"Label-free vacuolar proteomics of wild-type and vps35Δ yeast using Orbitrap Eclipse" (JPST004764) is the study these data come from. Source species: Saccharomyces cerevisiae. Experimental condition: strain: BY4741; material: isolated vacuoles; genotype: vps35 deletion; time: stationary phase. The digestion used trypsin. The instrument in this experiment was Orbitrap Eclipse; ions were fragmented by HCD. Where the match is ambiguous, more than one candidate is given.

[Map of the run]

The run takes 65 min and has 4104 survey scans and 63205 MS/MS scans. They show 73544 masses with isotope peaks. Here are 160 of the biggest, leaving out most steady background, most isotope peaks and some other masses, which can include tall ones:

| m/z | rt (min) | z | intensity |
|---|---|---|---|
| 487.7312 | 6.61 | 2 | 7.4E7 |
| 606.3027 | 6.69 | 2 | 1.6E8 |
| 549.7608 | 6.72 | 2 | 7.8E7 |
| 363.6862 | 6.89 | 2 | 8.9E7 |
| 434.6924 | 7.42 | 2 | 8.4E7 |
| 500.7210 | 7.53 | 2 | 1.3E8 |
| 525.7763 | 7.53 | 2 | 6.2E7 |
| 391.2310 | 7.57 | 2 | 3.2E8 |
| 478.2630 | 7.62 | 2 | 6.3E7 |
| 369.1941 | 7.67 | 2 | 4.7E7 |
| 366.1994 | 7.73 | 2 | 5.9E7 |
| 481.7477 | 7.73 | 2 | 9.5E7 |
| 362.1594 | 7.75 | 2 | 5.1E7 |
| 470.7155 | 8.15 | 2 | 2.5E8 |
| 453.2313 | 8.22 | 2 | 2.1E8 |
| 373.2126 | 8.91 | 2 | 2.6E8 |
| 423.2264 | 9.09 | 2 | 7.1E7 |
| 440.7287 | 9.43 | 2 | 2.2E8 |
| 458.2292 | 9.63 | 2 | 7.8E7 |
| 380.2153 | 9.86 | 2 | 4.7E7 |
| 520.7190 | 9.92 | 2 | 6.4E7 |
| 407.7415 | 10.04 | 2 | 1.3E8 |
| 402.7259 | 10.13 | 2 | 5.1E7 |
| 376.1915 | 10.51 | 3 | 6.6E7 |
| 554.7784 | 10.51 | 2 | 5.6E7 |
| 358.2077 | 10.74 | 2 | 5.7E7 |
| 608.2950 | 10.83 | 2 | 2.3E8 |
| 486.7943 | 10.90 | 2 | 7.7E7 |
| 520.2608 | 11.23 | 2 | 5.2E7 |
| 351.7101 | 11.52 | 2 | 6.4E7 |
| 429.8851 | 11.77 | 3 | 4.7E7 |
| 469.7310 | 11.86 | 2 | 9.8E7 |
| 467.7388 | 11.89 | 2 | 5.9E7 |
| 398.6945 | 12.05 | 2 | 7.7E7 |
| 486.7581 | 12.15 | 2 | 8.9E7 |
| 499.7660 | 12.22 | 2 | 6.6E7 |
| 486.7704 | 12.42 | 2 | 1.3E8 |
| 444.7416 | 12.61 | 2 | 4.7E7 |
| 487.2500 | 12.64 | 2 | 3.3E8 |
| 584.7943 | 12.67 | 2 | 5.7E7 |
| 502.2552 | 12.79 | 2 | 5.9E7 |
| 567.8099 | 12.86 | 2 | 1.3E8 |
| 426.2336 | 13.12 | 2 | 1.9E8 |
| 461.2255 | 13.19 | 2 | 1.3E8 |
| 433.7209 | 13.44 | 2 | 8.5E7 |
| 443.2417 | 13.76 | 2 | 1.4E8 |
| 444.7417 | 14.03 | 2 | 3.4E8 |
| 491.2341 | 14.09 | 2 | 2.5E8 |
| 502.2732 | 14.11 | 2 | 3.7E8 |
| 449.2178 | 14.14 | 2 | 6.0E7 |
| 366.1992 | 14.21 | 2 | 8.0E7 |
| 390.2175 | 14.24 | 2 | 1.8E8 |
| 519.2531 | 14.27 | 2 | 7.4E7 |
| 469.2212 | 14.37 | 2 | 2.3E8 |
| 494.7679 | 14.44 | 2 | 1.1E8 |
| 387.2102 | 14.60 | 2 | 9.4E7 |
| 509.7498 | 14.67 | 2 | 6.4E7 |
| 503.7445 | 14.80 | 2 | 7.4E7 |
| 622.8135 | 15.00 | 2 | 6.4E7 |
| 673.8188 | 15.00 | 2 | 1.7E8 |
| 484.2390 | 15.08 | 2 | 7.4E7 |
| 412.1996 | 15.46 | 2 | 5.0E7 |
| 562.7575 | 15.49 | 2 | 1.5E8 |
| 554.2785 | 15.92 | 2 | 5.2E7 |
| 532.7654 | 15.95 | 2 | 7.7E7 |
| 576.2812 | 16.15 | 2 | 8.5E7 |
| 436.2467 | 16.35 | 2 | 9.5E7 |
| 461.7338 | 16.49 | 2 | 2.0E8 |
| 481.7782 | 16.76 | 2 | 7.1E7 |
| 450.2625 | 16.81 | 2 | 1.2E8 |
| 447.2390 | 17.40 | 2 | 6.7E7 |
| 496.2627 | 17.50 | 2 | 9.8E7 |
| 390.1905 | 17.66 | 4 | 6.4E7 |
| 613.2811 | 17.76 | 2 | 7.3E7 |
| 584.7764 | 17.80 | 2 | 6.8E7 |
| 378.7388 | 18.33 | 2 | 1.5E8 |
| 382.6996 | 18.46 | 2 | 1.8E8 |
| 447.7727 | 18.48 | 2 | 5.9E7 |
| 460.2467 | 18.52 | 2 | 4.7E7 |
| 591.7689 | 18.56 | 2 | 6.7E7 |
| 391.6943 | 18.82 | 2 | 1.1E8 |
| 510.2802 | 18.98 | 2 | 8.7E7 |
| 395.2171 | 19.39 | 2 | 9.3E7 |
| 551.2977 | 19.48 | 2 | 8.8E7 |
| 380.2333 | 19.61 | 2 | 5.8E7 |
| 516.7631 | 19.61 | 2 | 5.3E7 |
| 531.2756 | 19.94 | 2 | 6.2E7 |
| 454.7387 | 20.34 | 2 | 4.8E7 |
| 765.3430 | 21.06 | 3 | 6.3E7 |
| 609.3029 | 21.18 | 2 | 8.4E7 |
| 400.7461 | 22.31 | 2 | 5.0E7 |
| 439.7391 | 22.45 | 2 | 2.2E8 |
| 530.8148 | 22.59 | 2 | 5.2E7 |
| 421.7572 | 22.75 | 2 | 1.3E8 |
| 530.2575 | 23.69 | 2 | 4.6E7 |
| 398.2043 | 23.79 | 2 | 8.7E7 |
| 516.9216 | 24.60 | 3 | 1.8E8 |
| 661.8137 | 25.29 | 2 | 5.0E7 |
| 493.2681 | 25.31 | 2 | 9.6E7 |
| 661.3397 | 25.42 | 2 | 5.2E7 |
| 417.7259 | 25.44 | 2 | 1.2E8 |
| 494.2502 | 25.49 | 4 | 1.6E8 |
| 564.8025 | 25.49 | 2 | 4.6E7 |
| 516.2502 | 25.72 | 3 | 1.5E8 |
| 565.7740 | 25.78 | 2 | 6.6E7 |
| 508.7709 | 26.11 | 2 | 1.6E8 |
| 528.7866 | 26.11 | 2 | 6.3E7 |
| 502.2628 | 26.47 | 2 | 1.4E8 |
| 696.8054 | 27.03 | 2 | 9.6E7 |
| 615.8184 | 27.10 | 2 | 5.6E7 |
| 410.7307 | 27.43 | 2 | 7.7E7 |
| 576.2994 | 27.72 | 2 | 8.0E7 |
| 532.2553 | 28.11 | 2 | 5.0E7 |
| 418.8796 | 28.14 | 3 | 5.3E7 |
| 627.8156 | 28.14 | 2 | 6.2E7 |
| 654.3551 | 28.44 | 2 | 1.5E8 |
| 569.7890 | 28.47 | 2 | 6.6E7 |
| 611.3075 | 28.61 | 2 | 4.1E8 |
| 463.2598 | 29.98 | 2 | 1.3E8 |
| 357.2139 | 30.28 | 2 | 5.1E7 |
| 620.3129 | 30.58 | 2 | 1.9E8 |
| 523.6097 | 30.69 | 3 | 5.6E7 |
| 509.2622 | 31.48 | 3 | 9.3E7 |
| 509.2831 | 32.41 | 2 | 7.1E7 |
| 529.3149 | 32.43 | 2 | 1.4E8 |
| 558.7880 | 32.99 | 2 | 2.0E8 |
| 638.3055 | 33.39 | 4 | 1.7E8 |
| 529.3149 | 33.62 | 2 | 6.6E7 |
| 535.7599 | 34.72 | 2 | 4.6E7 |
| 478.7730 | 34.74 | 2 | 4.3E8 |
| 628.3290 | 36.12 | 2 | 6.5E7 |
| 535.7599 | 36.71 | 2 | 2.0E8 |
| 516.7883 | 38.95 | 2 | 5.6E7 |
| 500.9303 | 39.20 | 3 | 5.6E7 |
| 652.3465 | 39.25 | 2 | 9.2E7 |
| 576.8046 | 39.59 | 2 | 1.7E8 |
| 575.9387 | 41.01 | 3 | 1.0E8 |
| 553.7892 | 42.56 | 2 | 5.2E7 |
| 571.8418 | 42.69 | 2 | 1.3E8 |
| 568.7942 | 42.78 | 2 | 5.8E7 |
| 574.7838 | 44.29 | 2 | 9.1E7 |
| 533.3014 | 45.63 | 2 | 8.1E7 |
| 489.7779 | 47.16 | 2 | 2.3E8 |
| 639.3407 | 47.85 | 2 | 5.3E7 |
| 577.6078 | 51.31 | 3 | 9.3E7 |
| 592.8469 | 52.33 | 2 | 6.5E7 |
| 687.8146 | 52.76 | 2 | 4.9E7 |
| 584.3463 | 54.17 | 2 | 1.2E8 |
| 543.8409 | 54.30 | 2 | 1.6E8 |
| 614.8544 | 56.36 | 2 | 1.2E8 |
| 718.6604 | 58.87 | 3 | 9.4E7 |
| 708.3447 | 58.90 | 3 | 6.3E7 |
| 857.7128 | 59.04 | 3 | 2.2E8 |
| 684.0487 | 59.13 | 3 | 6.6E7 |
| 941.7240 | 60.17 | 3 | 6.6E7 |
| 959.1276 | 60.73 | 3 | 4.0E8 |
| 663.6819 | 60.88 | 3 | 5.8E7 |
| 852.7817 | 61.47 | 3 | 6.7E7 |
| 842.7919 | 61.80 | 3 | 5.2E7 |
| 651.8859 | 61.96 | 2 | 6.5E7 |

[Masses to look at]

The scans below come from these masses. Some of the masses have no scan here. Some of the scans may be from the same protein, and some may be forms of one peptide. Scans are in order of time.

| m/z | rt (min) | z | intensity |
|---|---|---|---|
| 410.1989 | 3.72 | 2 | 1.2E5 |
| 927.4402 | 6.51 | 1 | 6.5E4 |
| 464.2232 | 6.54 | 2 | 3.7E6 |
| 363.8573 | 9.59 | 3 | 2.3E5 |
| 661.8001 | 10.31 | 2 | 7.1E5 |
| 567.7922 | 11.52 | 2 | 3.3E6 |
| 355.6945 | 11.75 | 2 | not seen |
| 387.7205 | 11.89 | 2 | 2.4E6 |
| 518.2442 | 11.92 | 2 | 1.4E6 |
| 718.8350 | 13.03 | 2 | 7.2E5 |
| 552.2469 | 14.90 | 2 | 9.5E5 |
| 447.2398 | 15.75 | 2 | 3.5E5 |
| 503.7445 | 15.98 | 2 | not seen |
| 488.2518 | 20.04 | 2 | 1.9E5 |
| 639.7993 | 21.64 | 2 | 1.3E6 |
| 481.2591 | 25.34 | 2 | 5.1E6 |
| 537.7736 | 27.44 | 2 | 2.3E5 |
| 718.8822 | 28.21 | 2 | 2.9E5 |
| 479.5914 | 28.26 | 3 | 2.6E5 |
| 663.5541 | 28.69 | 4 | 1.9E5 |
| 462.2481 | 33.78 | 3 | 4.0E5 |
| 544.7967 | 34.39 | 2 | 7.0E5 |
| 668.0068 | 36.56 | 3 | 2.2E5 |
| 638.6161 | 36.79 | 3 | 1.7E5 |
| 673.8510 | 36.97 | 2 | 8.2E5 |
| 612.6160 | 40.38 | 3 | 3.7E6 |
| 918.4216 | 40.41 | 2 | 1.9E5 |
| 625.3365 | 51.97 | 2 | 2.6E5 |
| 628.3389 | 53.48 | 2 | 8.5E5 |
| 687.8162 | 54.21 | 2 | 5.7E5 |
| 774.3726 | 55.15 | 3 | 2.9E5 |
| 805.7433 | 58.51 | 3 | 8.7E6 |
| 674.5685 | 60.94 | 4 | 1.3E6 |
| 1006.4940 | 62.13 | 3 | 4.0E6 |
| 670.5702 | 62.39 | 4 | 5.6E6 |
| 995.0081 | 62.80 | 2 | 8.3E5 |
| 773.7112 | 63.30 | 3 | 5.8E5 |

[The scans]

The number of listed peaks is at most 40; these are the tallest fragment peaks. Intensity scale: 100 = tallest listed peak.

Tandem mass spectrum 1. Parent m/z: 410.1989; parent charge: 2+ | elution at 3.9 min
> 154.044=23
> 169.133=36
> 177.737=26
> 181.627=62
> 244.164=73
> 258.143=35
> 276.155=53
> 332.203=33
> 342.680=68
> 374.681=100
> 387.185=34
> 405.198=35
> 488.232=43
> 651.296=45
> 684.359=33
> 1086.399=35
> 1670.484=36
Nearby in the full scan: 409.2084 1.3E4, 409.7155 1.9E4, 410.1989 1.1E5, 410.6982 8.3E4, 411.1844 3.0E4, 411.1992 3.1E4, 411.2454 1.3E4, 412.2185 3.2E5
Shortlist:
1) APVM(+15.99)EEK (0.99)
Marked peaks: [(374.681, "y6++"), (342.680, "y6-CH4SO++"), (276.155, "y2"), (651.296, "y5"), (488.232, "y4-CH4SO"), (258.143, "y2-H2O"), (405.198, "y3"), (387.185, "y3-H2O"), (684.359, "y6-CH4SO")]

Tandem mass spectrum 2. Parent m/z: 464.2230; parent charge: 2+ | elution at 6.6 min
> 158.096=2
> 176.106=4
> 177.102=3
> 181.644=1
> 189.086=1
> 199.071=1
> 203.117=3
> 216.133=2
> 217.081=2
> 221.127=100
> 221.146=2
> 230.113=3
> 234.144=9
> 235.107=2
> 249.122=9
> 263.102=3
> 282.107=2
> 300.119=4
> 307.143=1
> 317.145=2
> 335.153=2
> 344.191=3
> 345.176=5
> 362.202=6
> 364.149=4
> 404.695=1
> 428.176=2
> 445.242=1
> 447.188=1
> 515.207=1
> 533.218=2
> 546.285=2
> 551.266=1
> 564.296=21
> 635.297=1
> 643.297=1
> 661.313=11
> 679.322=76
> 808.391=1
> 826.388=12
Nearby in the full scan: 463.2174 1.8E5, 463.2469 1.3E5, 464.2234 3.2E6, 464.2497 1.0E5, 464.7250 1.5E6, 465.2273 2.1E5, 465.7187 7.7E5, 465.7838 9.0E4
Shortlist:
1) TFDTTQSK (0.99)
Marked peaks: [(221.127, "a2"), (679.322, "y6"), (564.296, "y5"), (826.388, "y7"), (661.313, "y6-H2O"), (234.144, "y2"), (249.122, "b2"), (362.202, "y3"), (345.176, "y3-NH3"), (364.149, "b3"), (263.102, "int(FD)"), (230.113, "int(TQ)"), (344.191, "y3-H2O"), (546.285, "y5-H2O"), (217.081, "int(DT)"), (235.107, "int(FD-CO)"), (317.145, "int(TQS)"), (216.133, "y2-H2O"), (404.695, "y7-H2O++"), (447.188, "b4-H2O"), (445.242, "y4-H2O"), (189.086, "int(DT-CO)"), (199.071, "int(DT-H2O)")]

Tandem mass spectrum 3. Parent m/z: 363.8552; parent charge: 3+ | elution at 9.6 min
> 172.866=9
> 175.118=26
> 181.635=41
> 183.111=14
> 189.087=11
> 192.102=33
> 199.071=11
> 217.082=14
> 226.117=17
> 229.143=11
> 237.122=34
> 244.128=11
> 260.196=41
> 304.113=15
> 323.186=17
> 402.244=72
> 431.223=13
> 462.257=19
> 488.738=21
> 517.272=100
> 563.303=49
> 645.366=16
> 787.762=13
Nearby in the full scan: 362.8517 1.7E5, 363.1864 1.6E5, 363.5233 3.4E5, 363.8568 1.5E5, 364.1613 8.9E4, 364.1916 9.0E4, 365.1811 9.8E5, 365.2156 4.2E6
Shortlist:
1) LDTDKN(+0.98)GGLR (0.99)
Marked peaks: [(517.272, "y5"), (402.244, "y4"), (175.118, "y1"), (488.738, "y9++"), (323.186, "y6++"), (645.366, "y6"), (217.082, "int(DT)"), (431.223, "y8++"), (189.087, "int(DT-CO)"), (199.071, "int(DT-H2O)"), (244.128, "int(DK)")]

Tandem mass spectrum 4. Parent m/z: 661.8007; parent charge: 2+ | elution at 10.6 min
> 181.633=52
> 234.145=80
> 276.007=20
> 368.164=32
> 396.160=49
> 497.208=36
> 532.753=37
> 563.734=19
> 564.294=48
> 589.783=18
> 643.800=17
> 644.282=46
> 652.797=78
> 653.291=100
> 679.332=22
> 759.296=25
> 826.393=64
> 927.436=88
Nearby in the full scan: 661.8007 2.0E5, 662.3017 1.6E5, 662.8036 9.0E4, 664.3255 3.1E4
Against scan 2, the neutral mass is about 395.16 Da heavier. Shared peaks include that scan's y2, y5, y6 and y7. Shifted by that mass: scan 2's b2 to 644.282 (b6 here), b3 to 759.296 (b7 here).
Shortlist:
1) SGNHTFDTTQSK (0.99)
Marked peaks: [(653.291, "precursor-NH3++"), (927.436, "y8"), (234.145, "y2"), (652.797, "precursor-H2O++"), (826.393, "y7"), (396.160, "b4"), (564.294, "y5"), (644.282, "b6"), (532.753, "y9++"), (497.208, "b5"), (759.296, "b7"), (679.332, "y6"), (589.783, "y10++")]

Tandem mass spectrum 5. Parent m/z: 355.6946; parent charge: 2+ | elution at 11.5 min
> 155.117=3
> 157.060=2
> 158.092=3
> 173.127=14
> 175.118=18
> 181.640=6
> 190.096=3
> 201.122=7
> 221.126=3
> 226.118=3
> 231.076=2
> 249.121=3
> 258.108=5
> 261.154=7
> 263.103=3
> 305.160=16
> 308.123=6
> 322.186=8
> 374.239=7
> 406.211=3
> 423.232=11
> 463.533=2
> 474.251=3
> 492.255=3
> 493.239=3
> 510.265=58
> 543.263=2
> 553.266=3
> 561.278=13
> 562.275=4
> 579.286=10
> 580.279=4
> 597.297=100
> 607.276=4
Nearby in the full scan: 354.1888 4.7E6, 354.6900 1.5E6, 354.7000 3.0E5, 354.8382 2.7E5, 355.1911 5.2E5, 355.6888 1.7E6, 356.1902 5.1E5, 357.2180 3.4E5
Shortlist:
1) ISSPHGL (0.98)
Marked peaks: [(597.297, "y6"), (510.265, "y5"), (173.127, "a2"), (561.278, "b6-H2O"), (423.232, "y4"), (579.286, "b6"), (201.122, "b2"), (492.255, "y5-H2O")]

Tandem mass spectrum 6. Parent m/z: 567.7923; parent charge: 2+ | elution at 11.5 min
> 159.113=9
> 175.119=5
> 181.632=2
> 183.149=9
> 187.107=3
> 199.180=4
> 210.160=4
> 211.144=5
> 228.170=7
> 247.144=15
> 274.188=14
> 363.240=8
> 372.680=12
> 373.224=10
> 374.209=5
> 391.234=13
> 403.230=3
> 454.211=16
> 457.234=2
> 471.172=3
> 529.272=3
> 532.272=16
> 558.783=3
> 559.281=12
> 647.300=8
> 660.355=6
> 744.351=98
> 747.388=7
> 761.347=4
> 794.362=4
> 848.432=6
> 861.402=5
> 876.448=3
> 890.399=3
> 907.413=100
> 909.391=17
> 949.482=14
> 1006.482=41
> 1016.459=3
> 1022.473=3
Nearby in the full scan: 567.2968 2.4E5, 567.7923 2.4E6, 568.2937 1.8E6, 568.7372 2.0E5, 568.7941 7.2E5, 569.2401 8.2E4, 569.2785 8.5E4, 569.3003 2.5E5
Shortlist:
1) KVYPDEEVR (0.99)
Marked peaks: [(907.413, "y7"), (744.351, "y6"), (1006.482, "y8"), (532.272, "y4"), (454.211, "y7++"), (274.188, "y2"), (391.234, "b3"), (559.281, "precursor-NH3++"), (372.680, "y6++"), (373.224, "b3-H2O"), (647.300, "y5"), (363.240, "a3"), (228.170, "b2"), (211.144, "b2-NH3"), (175.119, "y1"), (861.402, "b7"), (374.209, "b3-NH3"), (210.160, "b2-H2O"), (558.783, "precursor-H2O++"), (471.172, "int(PDEE)"), (403.230, "y3")]

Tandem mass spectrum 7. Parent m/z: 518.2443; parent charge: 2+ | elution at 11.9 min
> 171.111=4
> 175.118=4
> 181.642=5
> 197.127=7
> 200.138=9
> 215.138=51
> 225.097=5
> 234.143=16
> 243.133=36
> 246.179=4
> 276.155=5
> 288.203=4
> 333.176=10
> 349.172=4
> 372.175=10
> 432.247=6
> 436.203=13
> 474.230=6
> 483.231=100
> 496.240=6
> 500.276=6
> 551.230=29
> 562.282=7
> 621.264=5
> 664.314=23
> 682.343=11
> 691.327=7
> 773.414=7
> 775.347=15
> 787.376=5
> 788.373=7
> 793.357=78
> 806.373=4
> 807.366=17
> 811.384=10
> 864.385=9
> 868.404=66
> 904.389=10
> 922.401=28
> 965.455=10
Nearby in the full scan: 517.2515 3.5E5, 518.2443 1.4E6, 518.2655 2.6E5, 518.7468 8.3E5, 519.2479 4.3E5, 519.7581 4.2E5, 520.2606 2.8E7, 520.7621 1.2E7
Shortlist:
1) LEEIDSDSK (0.99)
Marked peaks: [(793.357, "y7"), (215.138, "a2"), (243.133, "b2"), (551.230, "y5"), (922.401, "y8"), (664.314, "y6"), (234.143, "y2"), (775.347, "y7-H2O"), (436.203, "y4"), (372.175, "b3"), (904.389, "y8-H2O"), (349.172, "y3")]

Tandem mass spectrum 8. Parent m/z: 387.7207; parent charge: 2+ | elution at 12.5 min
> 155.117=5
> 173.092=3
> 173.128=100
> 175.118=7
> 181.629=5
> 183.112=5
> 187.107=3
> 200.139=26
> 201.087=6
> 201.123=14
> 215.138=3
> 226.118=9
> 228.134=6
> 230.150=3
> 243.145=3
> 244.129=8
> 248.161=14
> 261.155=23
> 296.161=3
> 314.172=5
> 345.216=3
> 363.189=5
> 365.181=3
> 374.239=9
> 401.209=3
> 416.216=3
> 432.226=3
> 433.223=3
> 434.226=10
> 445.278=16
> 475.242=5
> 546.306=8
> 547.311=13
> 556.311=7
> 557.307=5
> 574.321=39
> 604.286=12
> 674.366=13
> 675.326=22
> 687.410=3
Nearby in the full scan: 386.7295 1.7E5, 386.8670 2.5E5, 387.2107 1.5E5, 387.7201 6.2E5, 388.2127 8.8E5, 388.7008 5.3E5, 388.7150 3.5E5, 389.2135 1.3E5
Shortlist:
1) SLEALNK (0.98)
Marked peaks: [(173.128, "a2"), (574.321, "y5"), (200.139, "int(LN-CO)"), (261.155, "y2"), (445.278, "y4"), (201.123, "b2"), (374.239, "y3"), (244.129, "y2-NH3"), (556.311, "y5-H2O"), (228.134, "int(LN)"), (201.087, "int(EA)"), (183.112, "b2-H2O"), (314.172, "int(LEA)"), (173.092, "int(EA-CO)"), (296.161, "int(LEA-H2O)"), (243.145, "y2-H2O"), (401.209, "b4"), (687.410, "y6")]

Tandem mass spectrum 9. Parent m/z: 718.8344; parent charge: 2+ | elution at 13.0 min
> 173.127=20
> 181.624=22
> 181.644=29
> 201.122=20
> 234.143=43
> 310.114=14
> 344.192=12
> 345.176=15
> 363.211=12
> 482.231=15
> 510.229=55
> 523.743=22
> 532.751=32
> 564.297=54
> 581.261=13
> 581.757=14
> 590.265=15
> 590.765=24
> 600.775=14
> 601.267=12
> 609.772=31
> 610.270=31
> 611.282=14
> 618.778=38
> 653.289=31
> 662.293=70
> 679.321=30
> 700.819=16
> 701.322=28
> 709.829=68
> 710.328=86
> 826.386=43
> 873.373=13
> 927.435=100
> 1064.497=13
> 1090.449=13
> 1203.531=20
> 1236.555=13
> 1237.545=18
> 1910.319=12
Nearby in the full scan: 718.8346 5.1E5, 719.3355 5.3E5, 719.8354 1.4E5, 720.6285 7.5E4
Against scan 4, this peptide measures about 114.07 Da heavier. Recurring here: scan 4's y2, y5, y6, y7, y8 and y9++. Moved by the same mass: scan 4's b4 to 510.229 (b5 here), b5 to 611.282 (b6 here), b7 to 873.373 (b8 here).
Shortlist:
1) LSGN(+0.98)HTFDTTQSK (0.99)
Marked peaks: [(927.435, "y8"), (710.328, "precursor-NH3++"), (662.293, "y12++"), (709.829, "precursor-H2O++"), (510.229, "b5"), (564.297, "y5"), (826.386, "y7"), (234.143, "y2"), (618.778, "y11++"), (532.751, "y9++"), (610.270, "y11-NH3++"), (609.772, "y11-H2O++"), (653.289, "y12-H2O++"), (679.321, "y6"), (523.743, "y9-H2O++"), (173.127, "a2"), (1203.531, "b11"), (201.122, "b2"), (482.231, "a5"), (345.176, "y3-NH3"), (590.265, "y10++"), (310.114, "int(GN(+0.98)H)"), (611.282, "b6"), (581.757, "y10-NH3++"), (581.261, "y10-H2O++"), (1064.497, "y9"), (1236.555, "y11"), (873.373, "b8"), (344.192, "y3-H2O")]

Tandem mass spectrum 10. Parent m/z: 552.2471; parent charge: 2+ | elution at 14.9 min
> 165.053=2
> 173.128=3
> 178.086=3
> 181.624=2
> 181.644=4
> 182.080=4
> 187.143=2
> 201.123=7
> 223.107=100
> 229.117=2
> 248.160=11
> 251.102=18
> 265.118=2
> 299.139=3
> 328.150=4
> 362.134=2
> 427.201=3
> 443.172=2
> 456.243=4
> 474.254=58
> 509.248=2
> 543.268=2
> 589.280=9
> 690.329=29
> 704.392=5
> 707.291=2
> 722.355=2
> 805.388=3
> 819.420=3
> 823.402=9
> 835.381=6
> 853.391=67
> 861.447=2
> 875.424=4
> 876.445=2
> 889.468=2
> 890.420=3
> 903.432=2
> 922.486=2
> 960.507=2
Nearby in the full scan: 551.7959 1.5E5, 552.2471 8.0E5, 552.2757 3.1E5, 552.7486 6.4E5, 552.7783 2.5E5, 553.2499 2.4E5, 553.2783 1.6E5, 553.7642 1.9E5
Shortlist:
1) SYYTDPETK (0.99)
Marked peaks: [(223.107, "a2"), (853.391, "y7"), (474.254, "y4"), (690.329, "y6"), (251.102, "b2"), (248.160, "y2"), (589.280, "y5"), (835.381, "y7-H2O"), (456.243, "y4-H2O"), (328.150, "int(PET)"), (427.201, "y7++"), (229.117, "y4-NH3++"), (265.118, "int(YT)")]

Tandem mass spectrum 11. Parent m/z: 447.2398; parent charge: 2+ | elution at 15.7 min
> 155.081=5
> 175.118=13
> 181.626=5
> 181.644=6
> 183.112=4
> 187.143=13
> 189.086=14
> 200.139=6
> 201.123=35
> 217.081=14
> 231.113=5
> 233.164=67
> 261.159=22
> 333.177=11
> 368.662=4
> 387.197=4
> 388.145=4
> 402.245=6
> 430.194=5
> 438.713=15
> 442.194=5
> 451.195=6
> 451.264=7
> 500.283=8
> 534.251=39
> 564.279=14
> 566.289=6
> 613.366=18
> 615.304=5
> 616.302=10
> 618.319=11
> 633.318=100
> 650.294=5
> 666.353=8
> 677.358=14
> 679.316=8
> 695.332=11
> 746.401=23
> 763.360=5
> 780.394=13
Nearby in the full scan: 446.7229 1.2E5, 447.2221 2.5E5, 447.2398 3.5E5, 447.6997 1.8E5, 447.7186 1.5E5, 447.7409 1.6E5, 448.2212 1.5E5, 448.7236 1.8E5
Shortlist:
1) FLVSNGEK (0.98)
Marked peaks: [(633.318, "y6"), (233.164, "a2"), (534.251, "y5"), (746.401, "y7"), (261.159, "b2"), (618.319, "b6"), (333.177, "y3"), (615.304, "y6-H2O"), (430.194, "y4-NH3"), (388.145, "int(SNGE)")]

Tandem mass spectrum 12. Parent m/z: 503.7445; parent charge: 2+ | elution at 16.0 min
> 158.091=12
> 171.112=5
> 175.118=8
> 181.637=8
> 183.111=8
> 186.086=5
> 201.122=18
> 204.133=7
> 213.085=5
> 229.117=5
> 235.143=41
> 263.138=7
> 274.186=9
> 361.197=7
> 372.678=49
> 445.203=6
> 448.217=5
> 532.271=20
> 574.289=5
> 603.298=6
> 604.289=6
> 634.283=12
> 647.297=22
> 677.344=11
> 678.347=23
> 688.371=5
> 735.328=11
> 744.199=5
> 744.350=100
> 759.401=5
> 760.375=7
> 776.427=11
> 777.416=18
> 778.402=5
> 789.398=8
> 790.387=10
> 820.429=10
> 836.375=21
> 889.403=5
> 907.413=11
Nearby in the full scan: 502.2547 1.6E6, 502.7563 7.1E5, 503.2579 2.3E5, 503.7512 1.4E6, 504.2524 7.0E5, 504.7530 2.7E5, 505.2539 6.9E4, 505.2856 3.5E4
Against scan 6, the neutral mass is about 128.10 Da lighter. The peaks in common include that scan's y1, y2, y4, y5, y6, y6++ and y7. Moved by the same mass: that scan's b3 to 263.138 (b2 here).
Shortlist:
1) VYPDEEVR (0.99)
Marked peaks: [(744.350, "y6"), (372.678, "y6++"), (235.143, "a2"), (647.297, "y5"), (532.271, "y4"), (201.122, "int(EV-CO)"), (158.091, "y1-NH3"), (907.413, "y7"), (274.186, "y2"), (175.118, "y1"), (263.138, "b2"), (445.203, "y7-H2O++"), (229.117, "int(EV)"), (889.403, "y7-H2O"), (213.085, "int(PD)")]

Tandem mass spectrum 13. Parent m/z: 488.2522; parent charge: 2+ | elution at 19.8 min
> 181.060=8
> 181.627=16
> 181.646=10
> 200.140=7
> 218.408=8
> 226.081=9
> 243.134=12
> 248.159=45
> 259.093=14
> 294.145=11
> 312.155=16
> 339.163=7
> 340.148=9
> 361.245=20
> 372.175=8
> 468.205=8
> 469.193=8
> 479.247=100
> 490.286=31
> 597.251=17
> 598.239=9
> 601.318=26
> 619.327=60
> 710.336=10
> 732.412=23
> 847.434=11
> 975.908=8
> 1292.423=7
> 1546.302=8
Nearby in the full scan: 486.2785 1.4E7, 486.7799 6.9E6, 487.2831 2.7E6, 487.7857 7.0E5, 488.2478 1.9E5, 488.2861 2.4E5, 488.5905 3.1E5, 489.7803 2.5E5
Shortlist:
1) QDIEELTK (0.99)
Marked peaks: [(479.247, "precursor-H2O++"), (619.327, "y5"), (248.159, "y2"), (490.286, "y4"), (601.318, "y5-H2O"), (732.412, "y6"), (361.245, "y3"), (597.251, "b5-H2O"), (259.093, "int(EE)"), (243.134, "int(IE)"), (847.434, "y7"), (710.336, "b6-H2O"), (226.081, "b2-H2O"), (598.239, "b5-NH3"), (340.148, "b3-NH3"), (372.175, "int(IEE)"), (469.193, "b4-NH3"), (468.205, "b4-H2O"), (339.163, "b3-H2O")]

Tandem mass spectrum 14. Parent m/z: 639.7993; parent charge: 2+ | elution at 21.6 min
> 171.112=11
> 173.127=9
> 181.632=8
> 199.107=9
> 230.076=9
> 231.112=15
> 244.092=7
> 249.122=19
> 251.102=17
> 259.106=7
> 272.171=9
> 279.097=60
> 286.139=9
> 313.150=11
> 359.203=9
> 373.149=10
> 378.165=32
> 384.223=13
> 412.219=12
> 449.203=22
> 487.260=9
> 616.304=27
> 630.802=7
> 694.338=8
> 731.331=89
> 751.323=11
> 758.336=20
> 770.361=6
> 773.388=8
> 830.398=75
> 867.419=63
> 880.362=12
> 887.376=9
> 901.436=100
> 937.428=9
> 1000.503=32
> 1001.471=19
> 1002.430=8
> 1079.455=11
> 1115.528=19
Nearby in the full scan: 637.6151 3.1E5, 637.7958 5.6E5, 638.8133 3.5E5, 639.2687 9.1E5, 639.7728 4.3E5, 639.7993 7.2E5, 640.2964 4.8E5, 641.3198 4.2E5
Shortlist:
1) YDVAVDEQSPR (0.99)
Marked peaks: [(901.436, "y8"), (731.331, "y6"), (830.398, "y7"), (279.097, "b2"), (1000.503, "y9"), (378.165, "b3"), (616.304, "y5"), (449.203, "b4"), (1115.528, "y10"), (251.102, "a2"), (313.150, "int(QSP)"), (171.112, "int(VA)"), (487.260, "y4"), (359.203, "y3"), (272.171, "y2"), (286.139, "int(DVA)")]

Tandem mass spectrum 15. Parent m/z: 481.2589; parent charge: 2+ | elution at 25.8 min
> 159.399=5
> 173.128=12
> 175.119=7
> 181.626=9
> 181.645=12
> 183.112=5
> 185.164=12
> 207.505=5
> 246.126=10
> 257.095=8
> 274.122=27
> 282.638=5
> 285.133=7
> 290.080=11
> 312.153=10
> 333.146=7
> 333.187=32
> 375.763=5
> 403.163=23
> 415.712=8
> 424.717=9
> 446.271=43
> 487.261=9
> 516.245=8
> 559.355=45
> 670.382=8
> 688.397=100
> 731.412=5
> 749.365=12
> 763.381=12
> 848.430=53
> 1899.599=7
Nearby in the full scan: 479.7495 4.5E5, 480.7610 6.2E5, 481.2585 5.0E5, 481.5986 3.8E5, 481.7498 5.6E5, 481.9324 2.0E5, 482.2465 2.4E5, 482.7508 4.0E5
Shortlist:
1) LC(+57.02)ELIGTR (0.99)
Marked peaks: [(688.397, "y6"), (848.430, "y7"), (559.355, "y5"), (446.271, "y4"), (333.187, "y3"), (274.122, "b2"), (403.163, "b3"), (290.080, "int(C(+57.02)E)"), (246.126, "a2"), (424.717, "y7++"), (516.245, "b4"), (415.712, "y7-H2O++"), (670.382, "y6-H2O"), (175.119, "y1")]

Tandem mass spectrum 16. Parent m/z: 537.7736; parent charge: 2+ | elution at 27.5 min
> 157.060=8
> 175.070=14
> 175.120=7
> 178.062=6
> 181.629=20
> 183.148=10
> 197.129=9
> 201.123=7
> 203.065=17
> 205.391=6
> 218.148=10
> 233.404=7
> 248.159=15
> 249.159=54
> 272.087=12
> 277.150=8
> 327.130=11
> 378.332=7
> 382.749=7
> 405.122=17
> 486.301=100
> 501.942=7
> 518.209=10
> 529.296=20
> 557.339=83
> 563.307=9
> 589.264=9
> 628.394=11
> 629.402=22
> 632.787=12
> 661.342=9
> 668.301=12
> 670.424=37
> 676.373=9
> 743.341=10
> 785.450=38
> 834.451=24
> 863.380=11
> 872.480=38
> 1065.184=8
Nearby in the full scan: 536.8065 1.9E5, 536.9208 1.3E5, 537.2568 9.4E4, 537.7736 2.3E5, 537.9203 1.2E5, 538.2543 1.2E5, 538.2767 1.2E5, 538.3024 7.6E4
Shortlist:
1) DSSDLAPTLR (0.99)
Marked peaks: [(486.301, "y4"), (557.339, "y5"), (872.480, "y8"), (785.450, "y7"), (670.424, "y6"), (405.122, "b4"), (203.065, "b2"), (175.070, "a2"), (272.087, "b3-H2O"), (518.209, "b5"), (175.120, "y1")]

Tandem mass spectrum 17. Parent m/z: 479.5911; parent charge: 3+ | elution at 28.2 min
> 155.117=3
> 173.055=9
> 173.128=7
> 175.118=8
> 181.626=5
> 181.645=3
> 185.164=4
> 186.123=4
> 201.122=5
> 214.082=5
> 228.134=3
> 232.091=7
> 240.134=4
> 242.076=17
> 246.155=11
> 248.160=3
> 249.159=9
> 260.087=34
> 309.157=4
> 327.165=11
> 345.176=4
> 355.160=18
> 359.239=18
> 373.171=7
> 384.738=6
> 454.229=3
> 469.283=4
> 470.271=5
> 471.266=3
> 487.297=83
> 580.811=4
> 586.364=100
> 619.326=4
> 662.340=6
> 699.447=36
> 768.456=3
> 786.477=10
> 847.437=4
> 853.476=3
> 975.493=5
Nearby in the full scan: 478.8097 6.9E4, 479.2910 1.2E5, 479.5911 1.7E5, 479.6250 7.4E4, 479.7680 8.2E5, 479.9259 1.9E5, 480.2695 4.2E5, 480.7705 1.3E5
Against scan 13, this peptide measures about 461.26 Da heavier. Shared peaks include scan 13's y2, y5 and y7.
Shortlist:
1) LYGKQDIEELTK (0.90)
Marked peaks: [(249.159, "a2"), (662.340, "y11++"), (975.493, "y8"), (847.437, "y7"), (580.811, "y10++"), (619.326, "y5"), (248.160, "y2")]
Apparently also in the isolation window: DGSLVQIAR (2+), giving b2 173.055, y1 175.118, y2 246.155, b3 260.087, y3 359.239, b4 373.171, y4 487.297, y5 586.364, y6 699.447, y7 786.477

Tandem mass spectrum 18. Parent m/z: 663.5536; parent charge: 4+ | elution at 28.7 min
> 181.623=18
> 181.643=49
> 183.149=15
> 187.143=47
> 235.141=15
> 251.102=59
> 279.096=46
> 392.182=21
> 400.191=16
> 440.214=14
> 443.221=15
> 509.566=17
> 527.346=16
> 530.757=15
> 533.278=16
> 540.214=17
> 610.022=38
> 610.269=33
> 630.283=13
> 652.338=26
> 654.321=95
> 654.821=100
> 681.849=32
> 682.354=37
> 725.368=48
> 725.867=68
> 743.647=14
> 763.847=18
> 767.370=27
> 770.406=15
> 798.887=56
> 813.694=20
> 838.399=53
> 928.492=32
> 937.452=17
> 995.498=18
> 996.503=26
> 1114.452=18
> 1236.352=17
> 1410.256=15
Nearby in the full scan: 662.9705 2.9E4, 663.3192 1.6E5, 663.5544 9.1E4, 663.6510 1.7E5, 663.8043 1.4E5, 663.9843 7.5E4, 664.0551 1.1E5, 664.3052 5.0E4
Shortlist: no confident match

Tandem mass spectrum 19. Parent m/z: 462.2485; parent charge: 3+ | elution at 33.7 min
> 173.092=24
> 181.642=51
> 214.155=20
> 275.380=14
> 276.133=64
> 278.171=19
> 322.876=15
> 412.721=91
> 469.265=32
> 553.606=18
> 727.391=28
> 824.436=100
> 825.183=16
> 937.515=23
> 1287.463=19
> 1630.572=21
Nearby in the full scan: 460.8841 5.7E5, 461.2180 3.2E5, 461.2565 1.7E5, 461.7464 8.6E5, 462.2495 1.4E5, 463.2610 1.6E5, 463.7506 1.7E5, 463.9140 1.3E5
Shortlist: unknown

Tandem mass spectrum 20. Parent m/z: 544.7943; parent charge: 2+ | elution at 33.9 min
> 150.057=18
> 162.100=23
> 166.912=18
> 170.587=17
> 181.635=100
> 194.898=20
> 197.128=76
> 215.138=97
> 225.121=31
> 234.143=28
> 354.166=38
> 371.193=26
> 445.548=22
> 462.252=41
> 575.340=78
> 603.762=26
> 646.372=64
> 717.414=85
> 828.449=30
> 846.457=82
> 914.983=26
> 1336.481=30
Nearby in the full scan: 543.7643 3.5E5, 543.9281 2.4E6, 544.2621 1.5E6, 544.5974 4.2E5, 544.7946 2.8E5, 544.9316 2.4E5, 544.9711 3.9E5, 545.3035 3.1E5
Shortlist:
1) ELEAALDISK (0.99)
Marked peaks: [(215.138, "a2"), (717.414, "y7"), (846.457, "y8"), (575.340, "y5"), (646.372, "y6"), (462.252, "y4"), (354.166, "b3-H2O"), (225.121, "b2-H2O"), (828.449, "y8-H2O"), (234.143, "y2"), (371.193, "int(AALD)")]

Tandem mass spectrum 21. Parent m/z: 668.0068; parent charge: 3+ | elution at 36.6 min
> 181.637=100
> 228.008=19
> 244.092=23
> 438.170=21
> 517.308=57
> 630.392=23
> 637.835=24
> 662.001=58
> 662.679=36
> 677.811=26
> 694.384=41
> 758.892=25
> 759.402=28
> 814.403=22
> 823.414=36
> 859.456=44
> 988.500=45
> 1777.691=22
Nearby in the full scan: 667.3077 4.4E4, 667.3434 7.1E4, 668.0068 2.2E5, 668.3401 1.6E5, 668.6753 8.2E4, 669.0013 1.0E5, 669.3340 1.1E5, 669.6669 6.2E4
Shortlist:
1) QDIEELTK(+57.02)ENDITIQR (0.75)
2) other (0.25)
Marked peaks: [(662.001, "precursor-H2O+++"), (517.308, "y4"), (988.500, "y8"), (859.456, "y7"), (694.384, "y11++"), (823.414, "y13++"), (677.811, "b11-H2O++"), (758.892, "y12++"), (637.835, "y10++"), (630.392, "y5"), (244.092, "b2"), (814.403, "y13-H2O++")]

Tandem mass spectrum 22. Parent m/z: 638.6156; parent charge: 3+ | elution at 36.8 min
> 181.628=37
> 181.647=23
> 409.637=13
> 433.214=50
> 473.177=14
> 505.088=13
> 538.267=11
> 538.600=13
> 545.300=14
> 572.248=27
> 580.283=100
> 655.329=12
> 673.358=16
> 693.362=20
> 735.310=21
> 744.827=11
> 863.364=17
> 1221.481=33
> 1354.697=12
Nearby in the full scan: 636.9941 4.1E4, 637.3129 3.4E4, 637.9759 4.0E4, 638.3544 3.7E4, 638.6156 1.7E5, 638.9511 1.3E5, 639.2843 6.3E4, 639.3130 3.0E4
Shortlist:
1) DGHYVYQENDIFGSGGR (0.90)
Marked peaks: [(580.283, "y6"), (433.214, "y5"), (1221.481, "b10"), (572.248, "b5"), (735.310, "b6"), (693.362, "y7"), (863.364, "b7"), (473.177, "b4")]

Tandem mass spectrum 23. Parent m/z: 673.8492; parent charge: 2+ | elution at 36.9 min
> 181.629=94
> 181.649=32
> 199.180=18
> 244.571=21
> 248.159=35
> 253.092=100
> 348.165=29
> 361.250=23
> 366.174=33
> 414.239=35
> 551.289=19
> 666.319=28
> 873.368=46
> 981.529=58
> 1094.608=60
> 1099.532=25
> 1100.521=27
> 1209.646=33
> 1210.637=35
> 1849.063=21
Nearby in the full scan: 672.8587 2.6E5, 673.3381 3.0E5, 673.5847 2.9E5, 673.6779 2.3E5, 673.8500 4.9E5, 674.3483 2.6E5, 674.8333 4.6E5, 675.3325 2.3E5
Shortlist:
1) HDISGTDFLLTK (0.99)
Marked peaks: [(253.092, "b2"), (1094.608, "y10"), (981.529, "y9"), (873.368, "b8"), (248.159, "y2"), (366.174, "b3"), (1209.646, "y11"), (348.165, "b3-H2O"), (1099.532, "b10"), (361.250, "y3")]

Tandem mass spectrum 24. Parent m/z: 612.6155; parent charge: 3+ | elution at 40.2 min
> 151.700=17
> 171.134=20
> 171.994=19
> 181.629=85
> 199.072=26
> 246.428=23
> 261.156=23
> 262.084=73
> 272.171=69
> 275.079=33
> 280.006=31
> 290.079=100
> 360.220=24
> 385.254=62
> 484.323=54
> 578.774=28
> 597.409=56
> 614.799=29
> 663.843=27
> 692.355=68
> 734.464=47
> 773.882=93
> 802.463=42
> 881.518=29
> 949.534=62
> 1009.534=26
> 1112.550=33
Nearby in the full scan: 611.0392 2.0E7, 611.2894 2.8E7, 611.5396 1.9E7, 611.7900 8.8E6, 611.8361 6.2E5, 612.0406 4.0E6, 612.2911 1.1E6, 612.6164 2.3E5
Shortlist:
1) C(+57.02)EYGSFDNEHLVLPR (0.99)
Marked peaks: [(290.079, "b2"), (773.882, "y13++"), (262.084, "a2"), (272.171, "y2"), (692.355, "y12++"), (385.254, "y3"), (597.409, "y5"), (484.323, "y4"), (734.464, "y6"), (663.843, "y11++")]

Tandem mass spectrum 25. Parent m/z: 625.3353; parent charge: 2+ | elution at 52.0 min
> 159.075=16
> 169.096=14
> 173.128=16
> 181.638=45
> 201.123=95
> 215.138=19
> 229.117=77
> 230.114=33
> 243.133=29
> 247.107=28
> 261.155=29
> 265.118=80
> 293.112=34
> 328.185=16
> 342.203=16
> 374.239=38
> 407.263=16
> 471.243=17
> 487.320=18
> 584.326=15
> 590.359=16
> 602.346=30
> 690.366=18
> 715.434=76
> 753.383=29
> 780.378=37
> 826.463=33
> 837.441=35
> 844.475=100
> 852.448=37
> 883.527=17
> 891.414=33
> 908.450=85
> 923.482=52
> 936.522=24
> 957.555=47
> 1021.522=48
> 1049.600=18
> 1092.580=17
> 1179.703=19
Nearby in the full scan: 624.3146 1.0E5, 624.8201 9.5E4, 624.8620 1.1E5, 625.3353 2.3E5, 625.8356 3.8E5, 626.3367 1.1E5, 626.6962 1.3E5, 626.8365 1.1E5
Shortlist:
1) EYIELDILNK (0.99)
Marked peaks: [(844.475, "y7"), (265.118, "a2"), (715.434, "y6"), (957.555, "y8"), (374.239, "y3"), (293.112, "b2"), (826.463, "y7-H2O"), (602.346, "y5"), (261.155, "y2"), (487.320, "y4"), (471.243, "int(IELD)")]
Apparently also in the isolation window: DLLQDEEFLK (2+), giving b2 229.117, b3 342.203, y3 407.263, y6 780.378, y8 1021.522

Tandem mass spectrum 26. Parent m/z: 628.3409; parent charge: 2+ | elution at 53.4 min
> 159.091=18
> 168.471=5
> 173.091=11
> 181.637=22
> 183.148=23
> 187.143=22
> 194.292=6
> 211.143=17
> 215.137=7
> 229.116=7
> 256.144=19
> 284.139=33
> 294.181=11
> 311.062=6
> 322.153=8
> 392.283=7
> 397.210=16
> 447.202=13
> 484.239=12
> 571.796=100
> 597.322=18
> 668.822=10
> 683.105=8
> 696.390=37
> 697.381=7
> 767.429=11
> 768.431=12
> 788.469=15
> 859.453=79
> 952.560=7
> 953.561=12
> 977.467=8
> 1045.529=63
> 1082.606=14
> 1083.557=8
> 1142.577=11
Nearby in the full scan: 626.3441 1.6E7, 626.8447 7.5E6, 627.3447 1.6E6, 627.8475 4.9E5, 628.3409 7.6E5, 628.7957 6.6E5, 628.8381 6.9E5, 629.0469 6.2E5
Shortlist:
1) LPWYVLSSYK (0.99)
Marked peaks: [(571.796, "y9++"), (859.453, "y7"), (1045.529, "y8"), (696.390, "y6"), (284.139, "int(PW)"), (183.148, "a2"), (256.144, "int(PW-CO)"), (159.091, "imm W"), (597.322, "y5"), (211.143, "b2"), (397.210, "y3"), (447.202, "int(PWY)"), (484.239, "y4"), (1142.577, "y9")]

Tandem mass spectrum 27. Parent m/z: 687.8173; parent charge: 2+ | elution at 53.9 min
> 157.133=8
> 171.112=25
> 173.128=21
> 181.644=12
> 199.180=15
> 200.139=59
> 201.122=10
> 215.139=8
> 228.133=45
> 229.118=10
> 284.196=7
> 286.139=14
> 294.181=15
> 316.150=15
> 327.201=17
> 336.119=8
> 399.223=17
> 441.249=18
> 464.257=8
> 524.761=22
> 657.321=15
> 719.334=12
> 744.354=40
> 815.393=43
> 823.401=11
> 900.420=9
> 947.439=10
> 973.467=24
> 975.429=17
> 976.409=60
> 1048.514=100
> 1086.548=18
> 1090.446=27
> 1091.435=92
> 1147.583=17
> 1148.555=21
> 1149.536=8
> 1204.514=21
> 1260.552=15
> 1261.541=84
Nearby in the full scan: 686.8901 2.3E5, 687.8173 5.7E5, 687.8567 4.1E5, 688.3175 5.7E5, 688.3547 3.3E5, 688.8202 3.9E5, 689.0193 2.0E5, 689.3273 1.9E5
Shortlist: unassigned

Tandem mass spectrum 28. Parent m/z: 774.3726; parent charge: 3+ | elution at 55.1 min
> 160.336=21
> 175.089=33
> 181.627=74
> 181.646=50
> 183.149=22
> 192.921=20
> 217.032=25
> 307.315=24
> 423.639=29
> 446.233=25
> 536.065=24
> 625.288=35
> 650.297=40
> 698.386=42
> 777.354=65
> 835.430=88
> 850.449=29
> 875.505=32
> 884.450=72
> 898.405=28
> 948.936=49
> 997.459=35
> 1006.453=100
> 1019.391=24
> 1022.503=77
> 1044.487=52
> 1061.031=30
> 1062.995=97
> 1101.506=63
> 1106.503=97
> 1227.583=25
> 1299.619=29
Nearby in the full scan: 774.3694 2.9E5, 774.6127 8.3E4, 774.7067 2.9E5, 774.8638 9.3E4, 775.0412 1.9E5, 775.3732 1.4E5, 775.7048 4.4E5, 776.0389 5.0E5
Shortlist:
1) AMIQIHGVGDPTGC(+57.02)GEGFSFLK (0.90)
Marked peaks: [(1022.503, "b10"), (884.450, "y8"), (777.354, "y15-NH3++"), (1101.506, "y10"), (1044.487, "y9"), (948.936, "b19-H2O++"), (698.386, "y6"), (650.297, "y12++"), (175.089, "a2"), (1299.619, "y12"), (850.449, "b8")]

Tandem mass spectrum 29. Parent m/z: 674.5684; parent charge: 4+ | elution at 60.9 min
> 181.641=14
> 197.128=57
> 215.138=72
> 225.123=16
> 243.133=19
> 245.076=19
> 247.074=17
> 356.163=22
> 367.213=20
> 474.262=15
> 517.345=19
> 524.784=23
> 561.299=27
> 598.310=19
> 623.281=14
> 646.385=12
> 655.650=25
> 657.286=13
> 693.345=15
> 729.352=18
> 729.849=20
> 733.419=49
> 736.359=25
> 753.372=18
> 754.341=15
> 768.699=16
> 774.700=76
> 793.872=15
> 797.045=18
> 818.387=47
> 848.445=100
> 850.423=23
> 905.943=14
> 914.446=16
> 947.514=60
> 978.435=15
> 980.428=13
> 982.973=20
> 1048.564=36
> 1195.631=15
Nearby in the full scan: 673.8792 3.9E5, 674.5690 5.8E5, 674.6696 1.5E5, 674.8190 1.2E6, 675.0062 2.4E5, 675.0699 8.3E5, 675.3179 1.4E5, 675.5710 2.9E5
Shortlist:
1) ELMDEIHQLEDM(+15.99)FTVDSETLRK (0.99)
Marked peaks: [(848.445, "y7"), (774.700, "y19+++"), (215.138, "a2"), (947.514, "y8"), (733.419, "y6"), (818.387, "y20+++"), (1048.564, "y9"), (736.359, "y18+++"), (655.650, "y16+++"), (524.784, "y9++"), (356.163, "b3-H2O"), (982.973, "y16++"), (729.849, "y12++ iso1"), (367.213, "y6++"), (245.076, "int(DE)"), (243.133, "b2"), (517.345, "y4"), (729.352, "y12++"), (247.074, "int(MD)"), (914.446, "y15++"), (225.123, "b2-H2O"), (978.435, "b8-H2O"), (793.872, "y13++"), (1195.631, "y10"), (693.345, "y17+++"), (474.262, "y8++"), (646.385, "y5")]

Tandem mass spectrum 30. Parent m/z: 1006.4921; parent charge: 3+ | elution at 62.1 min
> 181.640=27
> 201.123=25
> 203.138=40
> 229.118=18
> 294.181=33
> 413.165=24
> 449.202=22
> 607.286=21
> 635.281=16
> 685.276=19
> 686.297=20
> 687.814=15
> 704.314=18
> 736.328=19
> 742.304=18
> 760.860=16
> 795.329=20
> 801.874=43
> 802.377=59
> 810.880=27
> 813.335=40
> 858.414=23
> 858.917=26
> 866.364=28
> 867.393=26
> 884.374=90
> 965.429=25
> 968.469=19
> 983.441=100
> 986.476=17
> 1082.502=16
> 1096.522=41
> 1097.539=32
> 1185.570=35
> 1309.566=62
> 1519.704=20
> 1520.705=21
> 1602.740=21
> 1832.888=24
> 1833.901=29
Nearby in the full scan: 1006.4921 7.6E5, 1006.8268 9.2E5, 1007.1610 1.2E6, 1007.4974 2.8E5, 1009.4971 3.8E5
Shortlist:
1) DIYGWTGDASKDPITIVPAEDGSGAGAAVIA (0.90)
Marked peaks: [(1309.566, "b12"), (802.377, "b15-H2O++ iso1"), (801.874, "b15-H2O++"), (203.138, "y2"), (1185.570, "y14"), (1833.901, "b17 iso1"), (810.880, "b15++"), (858.917, "b16-H2O++ iso1"), (201.123, "a2"), (413.165, "int(PAED)"), (1832.888, "b17"), (858.414, "b16-H2O++"), (449.202, "b4"), (607.286, "a5"), (1520.705, "b14 iso1"), (1602.740, "b15-H2O"), (1519.704, "b14"), (736.328, "b6"), (229.118, "b2"), (635.281, "b5")]

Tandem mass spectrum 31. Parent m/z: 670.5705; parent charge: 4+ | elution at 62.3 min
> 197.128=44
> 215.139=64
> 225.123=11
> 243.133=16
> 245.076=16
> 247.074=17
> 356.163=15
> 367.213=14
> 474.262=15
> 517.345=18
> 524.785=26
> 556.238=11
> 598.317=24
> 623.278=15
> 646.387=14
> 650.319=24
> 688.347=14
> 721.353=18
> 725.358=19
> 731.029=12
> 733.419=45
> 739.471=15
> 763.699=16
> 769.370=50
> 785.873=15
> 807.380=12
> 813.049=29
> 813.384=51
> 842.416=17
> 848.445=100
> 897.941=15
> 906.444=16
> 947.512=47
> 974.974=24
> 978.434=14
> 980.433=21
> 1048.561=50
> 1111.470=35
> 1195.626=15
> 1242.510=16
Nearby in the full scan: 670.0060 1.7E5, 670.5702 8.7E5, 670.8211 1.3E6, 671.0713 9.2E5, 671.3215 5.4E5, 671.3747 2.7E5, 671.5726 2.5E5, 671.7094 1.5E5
Relative to scan 29, this peptide measures about 15.99 Da lighter. Shared peaks include that scan's y6, y6++, y7, y8, y8++, y9, y9++ and y10. Shifted by that mass, divided by the ion's charge: scan 29's y12++ to 721.353, y13++ to 785.873, y15++ to 906.444, y16++ to 974.974, y16+++ to 650.319.
Shortlist:
1) ELMDEIHQLEDMFTVDSETLRK (0.99)
Marked peaks: [(848.445, "y7"), (215.139, "a2"), (813.384, "y20+++ iso1"), (1048.561, "y9"), (769.370, "y19+++"), (947.512, "y8"), (733.419, "y6"), (813.049, "y20+++"), (524.785, "y9++"), (974.974, "y16++"), (650.319, "y16+++"), (598.317, "y10++"), (721.353, "y12++"), (517.345, "y4"), (842.416, "y14++"), (247.074, "int(MD)"), (245.076, "int(DE)"), (243.133, "b2"), (906.444, "y15++"), (785.873, "y13++"), (356.163, "b3-H2O"), (1195.626, "y10"), (474.262, "y8++"), (978.434, "b8-H2O"), (367.213, "y6++"), (646.387, "y5"), (731.029, "y18+++"), (225.123, "b2-H2O")]

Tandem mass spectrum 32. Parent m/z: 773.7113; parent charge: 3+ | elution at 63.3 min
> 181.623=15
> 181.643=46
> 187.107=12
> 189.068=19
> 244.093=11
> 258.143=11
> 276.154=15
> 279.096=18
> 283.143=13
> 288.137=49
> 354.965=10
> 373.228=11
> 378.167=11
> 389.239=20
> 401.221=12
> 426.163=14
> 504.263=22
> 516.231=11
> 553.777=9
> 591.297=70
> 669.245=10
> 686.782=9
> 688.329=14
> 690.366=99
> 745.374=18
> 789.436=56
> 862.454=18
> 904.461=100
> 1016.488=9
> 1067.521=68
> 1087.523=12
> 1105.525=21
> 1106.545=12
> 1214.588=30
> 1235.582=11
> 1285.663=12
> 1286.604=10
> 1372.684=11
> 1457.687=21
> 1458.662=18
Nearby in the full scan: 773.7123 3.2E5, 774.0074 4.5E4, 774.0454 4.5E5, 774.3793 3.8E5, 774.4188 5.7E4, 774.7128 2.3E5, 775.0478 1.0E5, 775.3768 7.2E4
Shortlist:
1) MGVIFGTGVN(+0.98)GAFYDVVSDIEK (0.90)
Marked peaks: [(904.461, "y8"), (690.366, "y6"), (591.297, "y5"), (1067.521, "y9"), (789.436, "y7"), (288.137, "b3"), (1214.588, "y10"), (504.263, "y4"), (1457.687, "y13"), (1105.525, "b12"), (389.239, "y3"), (189.068, "b2"), (862.454, "b9"), (745.374, "b8-H2O"), (279.096, "int(YD)"), (276.154, "y2"), (426.163, "int(FYD)"), (187.107, "int(VS)"), (1087.523, "b12-H2O"), (401.221, "b4"), (258.143, "y2-H2O"), (373.228, "a4"), (1235.582, "b13-NH3"), (244.093, "int(N(+0.98)GA)"), (378.167, "int(YDV)"), (1016.488, "y19++")]

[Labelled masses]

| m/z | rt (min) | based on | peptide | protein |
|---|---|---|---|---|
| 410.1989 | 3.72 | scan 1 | APVM(+15.99)EEK | VPS1 |
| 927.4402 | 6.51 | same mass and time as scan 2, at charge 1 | TFDTTQSK | HXK1 (or a close relative) |
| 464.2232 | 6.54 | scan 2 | TFDTTQSK | HXK1 (or a close relative) |
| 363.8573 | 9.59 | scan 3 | LDTDKN(+0.98)GGLR | PMR1 |
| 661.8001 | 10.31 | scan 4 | SGNHTFDTTQSK | HXK1 |
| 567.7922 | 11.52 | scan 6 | KVYPDEEVR | BXI1 |
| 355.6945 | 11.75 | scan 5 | ISSPHGL | SRB4 |
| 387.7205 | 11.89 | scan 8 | SLEALNK | PMR1 |
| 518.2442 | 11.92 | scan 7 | LEEIDSDSK | COQ5 |
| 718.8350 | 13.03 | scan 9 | LSGN(+0.98)HTFDTTQSK | HXK1 |
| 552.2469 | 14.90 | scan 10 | SYYTDPETK | HXK1 (or a close relative) |
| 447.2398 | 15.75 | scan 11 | FLVSNGEK | COQ5 |
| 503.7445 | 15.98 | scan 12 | VYPDEEVR | BXI1 |
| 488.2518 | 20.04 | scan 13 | QDIEELTK | VPS1 |
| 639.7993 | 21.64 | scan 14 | YDVAVDEQSPR | HXK1 |
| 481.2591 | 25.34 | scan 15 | LC(+57.02)ELIGTR | HXK1 |
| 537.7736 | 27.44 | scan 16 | DSSDLAPTLR | CDC24 |
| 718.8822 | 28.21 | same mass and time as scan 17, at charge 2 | LYGKQDIEELTK | VPS1 |
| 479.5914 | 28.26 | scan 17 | LYGKQDIEELTK | VPS1 |
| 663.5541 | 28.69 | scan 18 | no label | - |
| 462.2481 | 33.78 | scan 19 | no label | - |
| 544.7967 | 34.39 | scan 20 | ELEAALDISK | CDC24 |
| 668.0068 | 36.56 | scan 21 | QDIEELTK(+57.02)ENDITIQR (uncertain) | VPS1, if the peptide is right |
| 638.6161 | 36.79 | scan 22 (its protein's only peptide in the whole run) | DGHYVYQENDIFGSGGR | KNS1 (rests on one peptide) |
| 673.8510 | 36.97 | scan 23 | HDISGTDFLLTK | TAF1 |
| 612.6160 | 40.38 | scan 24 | C(+57.02)EYGSFDNEHLVLPR | HXK1 |
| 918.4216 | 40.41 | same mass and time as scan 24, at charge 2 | C(+57.02)EYGSFDNEHLVLPR | HXK1 |
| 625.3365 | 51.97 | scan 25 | EYIELDILNK | SRB4 |
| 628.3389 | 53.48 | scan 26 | LPWYVLSSYK | BXI1 |
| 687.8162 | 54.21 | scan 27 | no label | - |
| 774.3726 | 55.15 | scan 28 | AMIQIHGVGDPTGC(+57.02)GEGFSFLK | TAF1 |
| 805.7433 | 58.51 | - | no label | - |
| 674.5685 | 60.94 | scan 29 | ELMDEIHQLEDM(+15.99)FTVDSETLRK | HXK1 |
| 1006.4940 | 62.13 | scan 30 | DIYGWTGDASKDPITIVPAEDGSGAGAAVIA | HXK1 |
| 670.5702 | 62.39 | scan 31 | ELMDEIHQLEDMFTVDSETLRK | HXK1 |
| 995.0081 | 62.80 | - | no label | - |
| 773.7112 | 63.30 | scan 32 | MGVIFGTGVN(+0.98)GAFYDVVSDIEK | HXK1 |

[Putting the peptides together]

- Scans 1, 13 and 17: 3 peptides of Vacuolar protein sorting-associated protein 1 (VPS1, P21576). These scans cover residues 572-578 and 664-675 of its 704 residues. Scan 21 may belong here too.
- Scans 2, 4, 9, 10, 14, 15, 24, 29, 30, 31 and 32: 10 peptides of Hexokinase-1 (HXK1, P04806). These scans cover residues 22-43, 99-111, 219-249, 268-282, 285-295, 384-391 and 437-467 of its 485 residues. 2 of the peptides could also come from a close relative.
- Scans 3 and 8: 2 peptides of Calcium-transporting ATPase 1 (PMR1, P13586). These scans cover residues 50-59 and 141-147 of its 950 residues.
- Scans 5 and 25: 2 peptides of Mediator of RNA polymerase II transcription subunit 17 (SRB4, P32569). These scans cover residues 268-277 and 524-530 of its 687 residues.
- Scans 6, 12 and 26: 3 peptides of Bax inhibitor 1 (BXI1, P48558). These scans cover residues 135-144 and 262-270 of its 297 residues.
- Scans 7 and 11: 2 peptides of 2-methoxy-6-polyprenyl-1,4-benzoquinol methylase, mitochondrial (COQ5, P49017). These scans cover residues 175-191 of its 307 residues.
- Scans 16 and 20: 2 peptides of Cell division control protein 24 (CDC24, P11433). These scans cover residues 99-108 and 436-445 of its 854 residues.
- Scans 23 and 28: 2 peptides of Transcription initiation factor TFIID subunit 1 (TAF1, P46677). These scans cover residues 626-637 and 808-829 of its 1066 residues.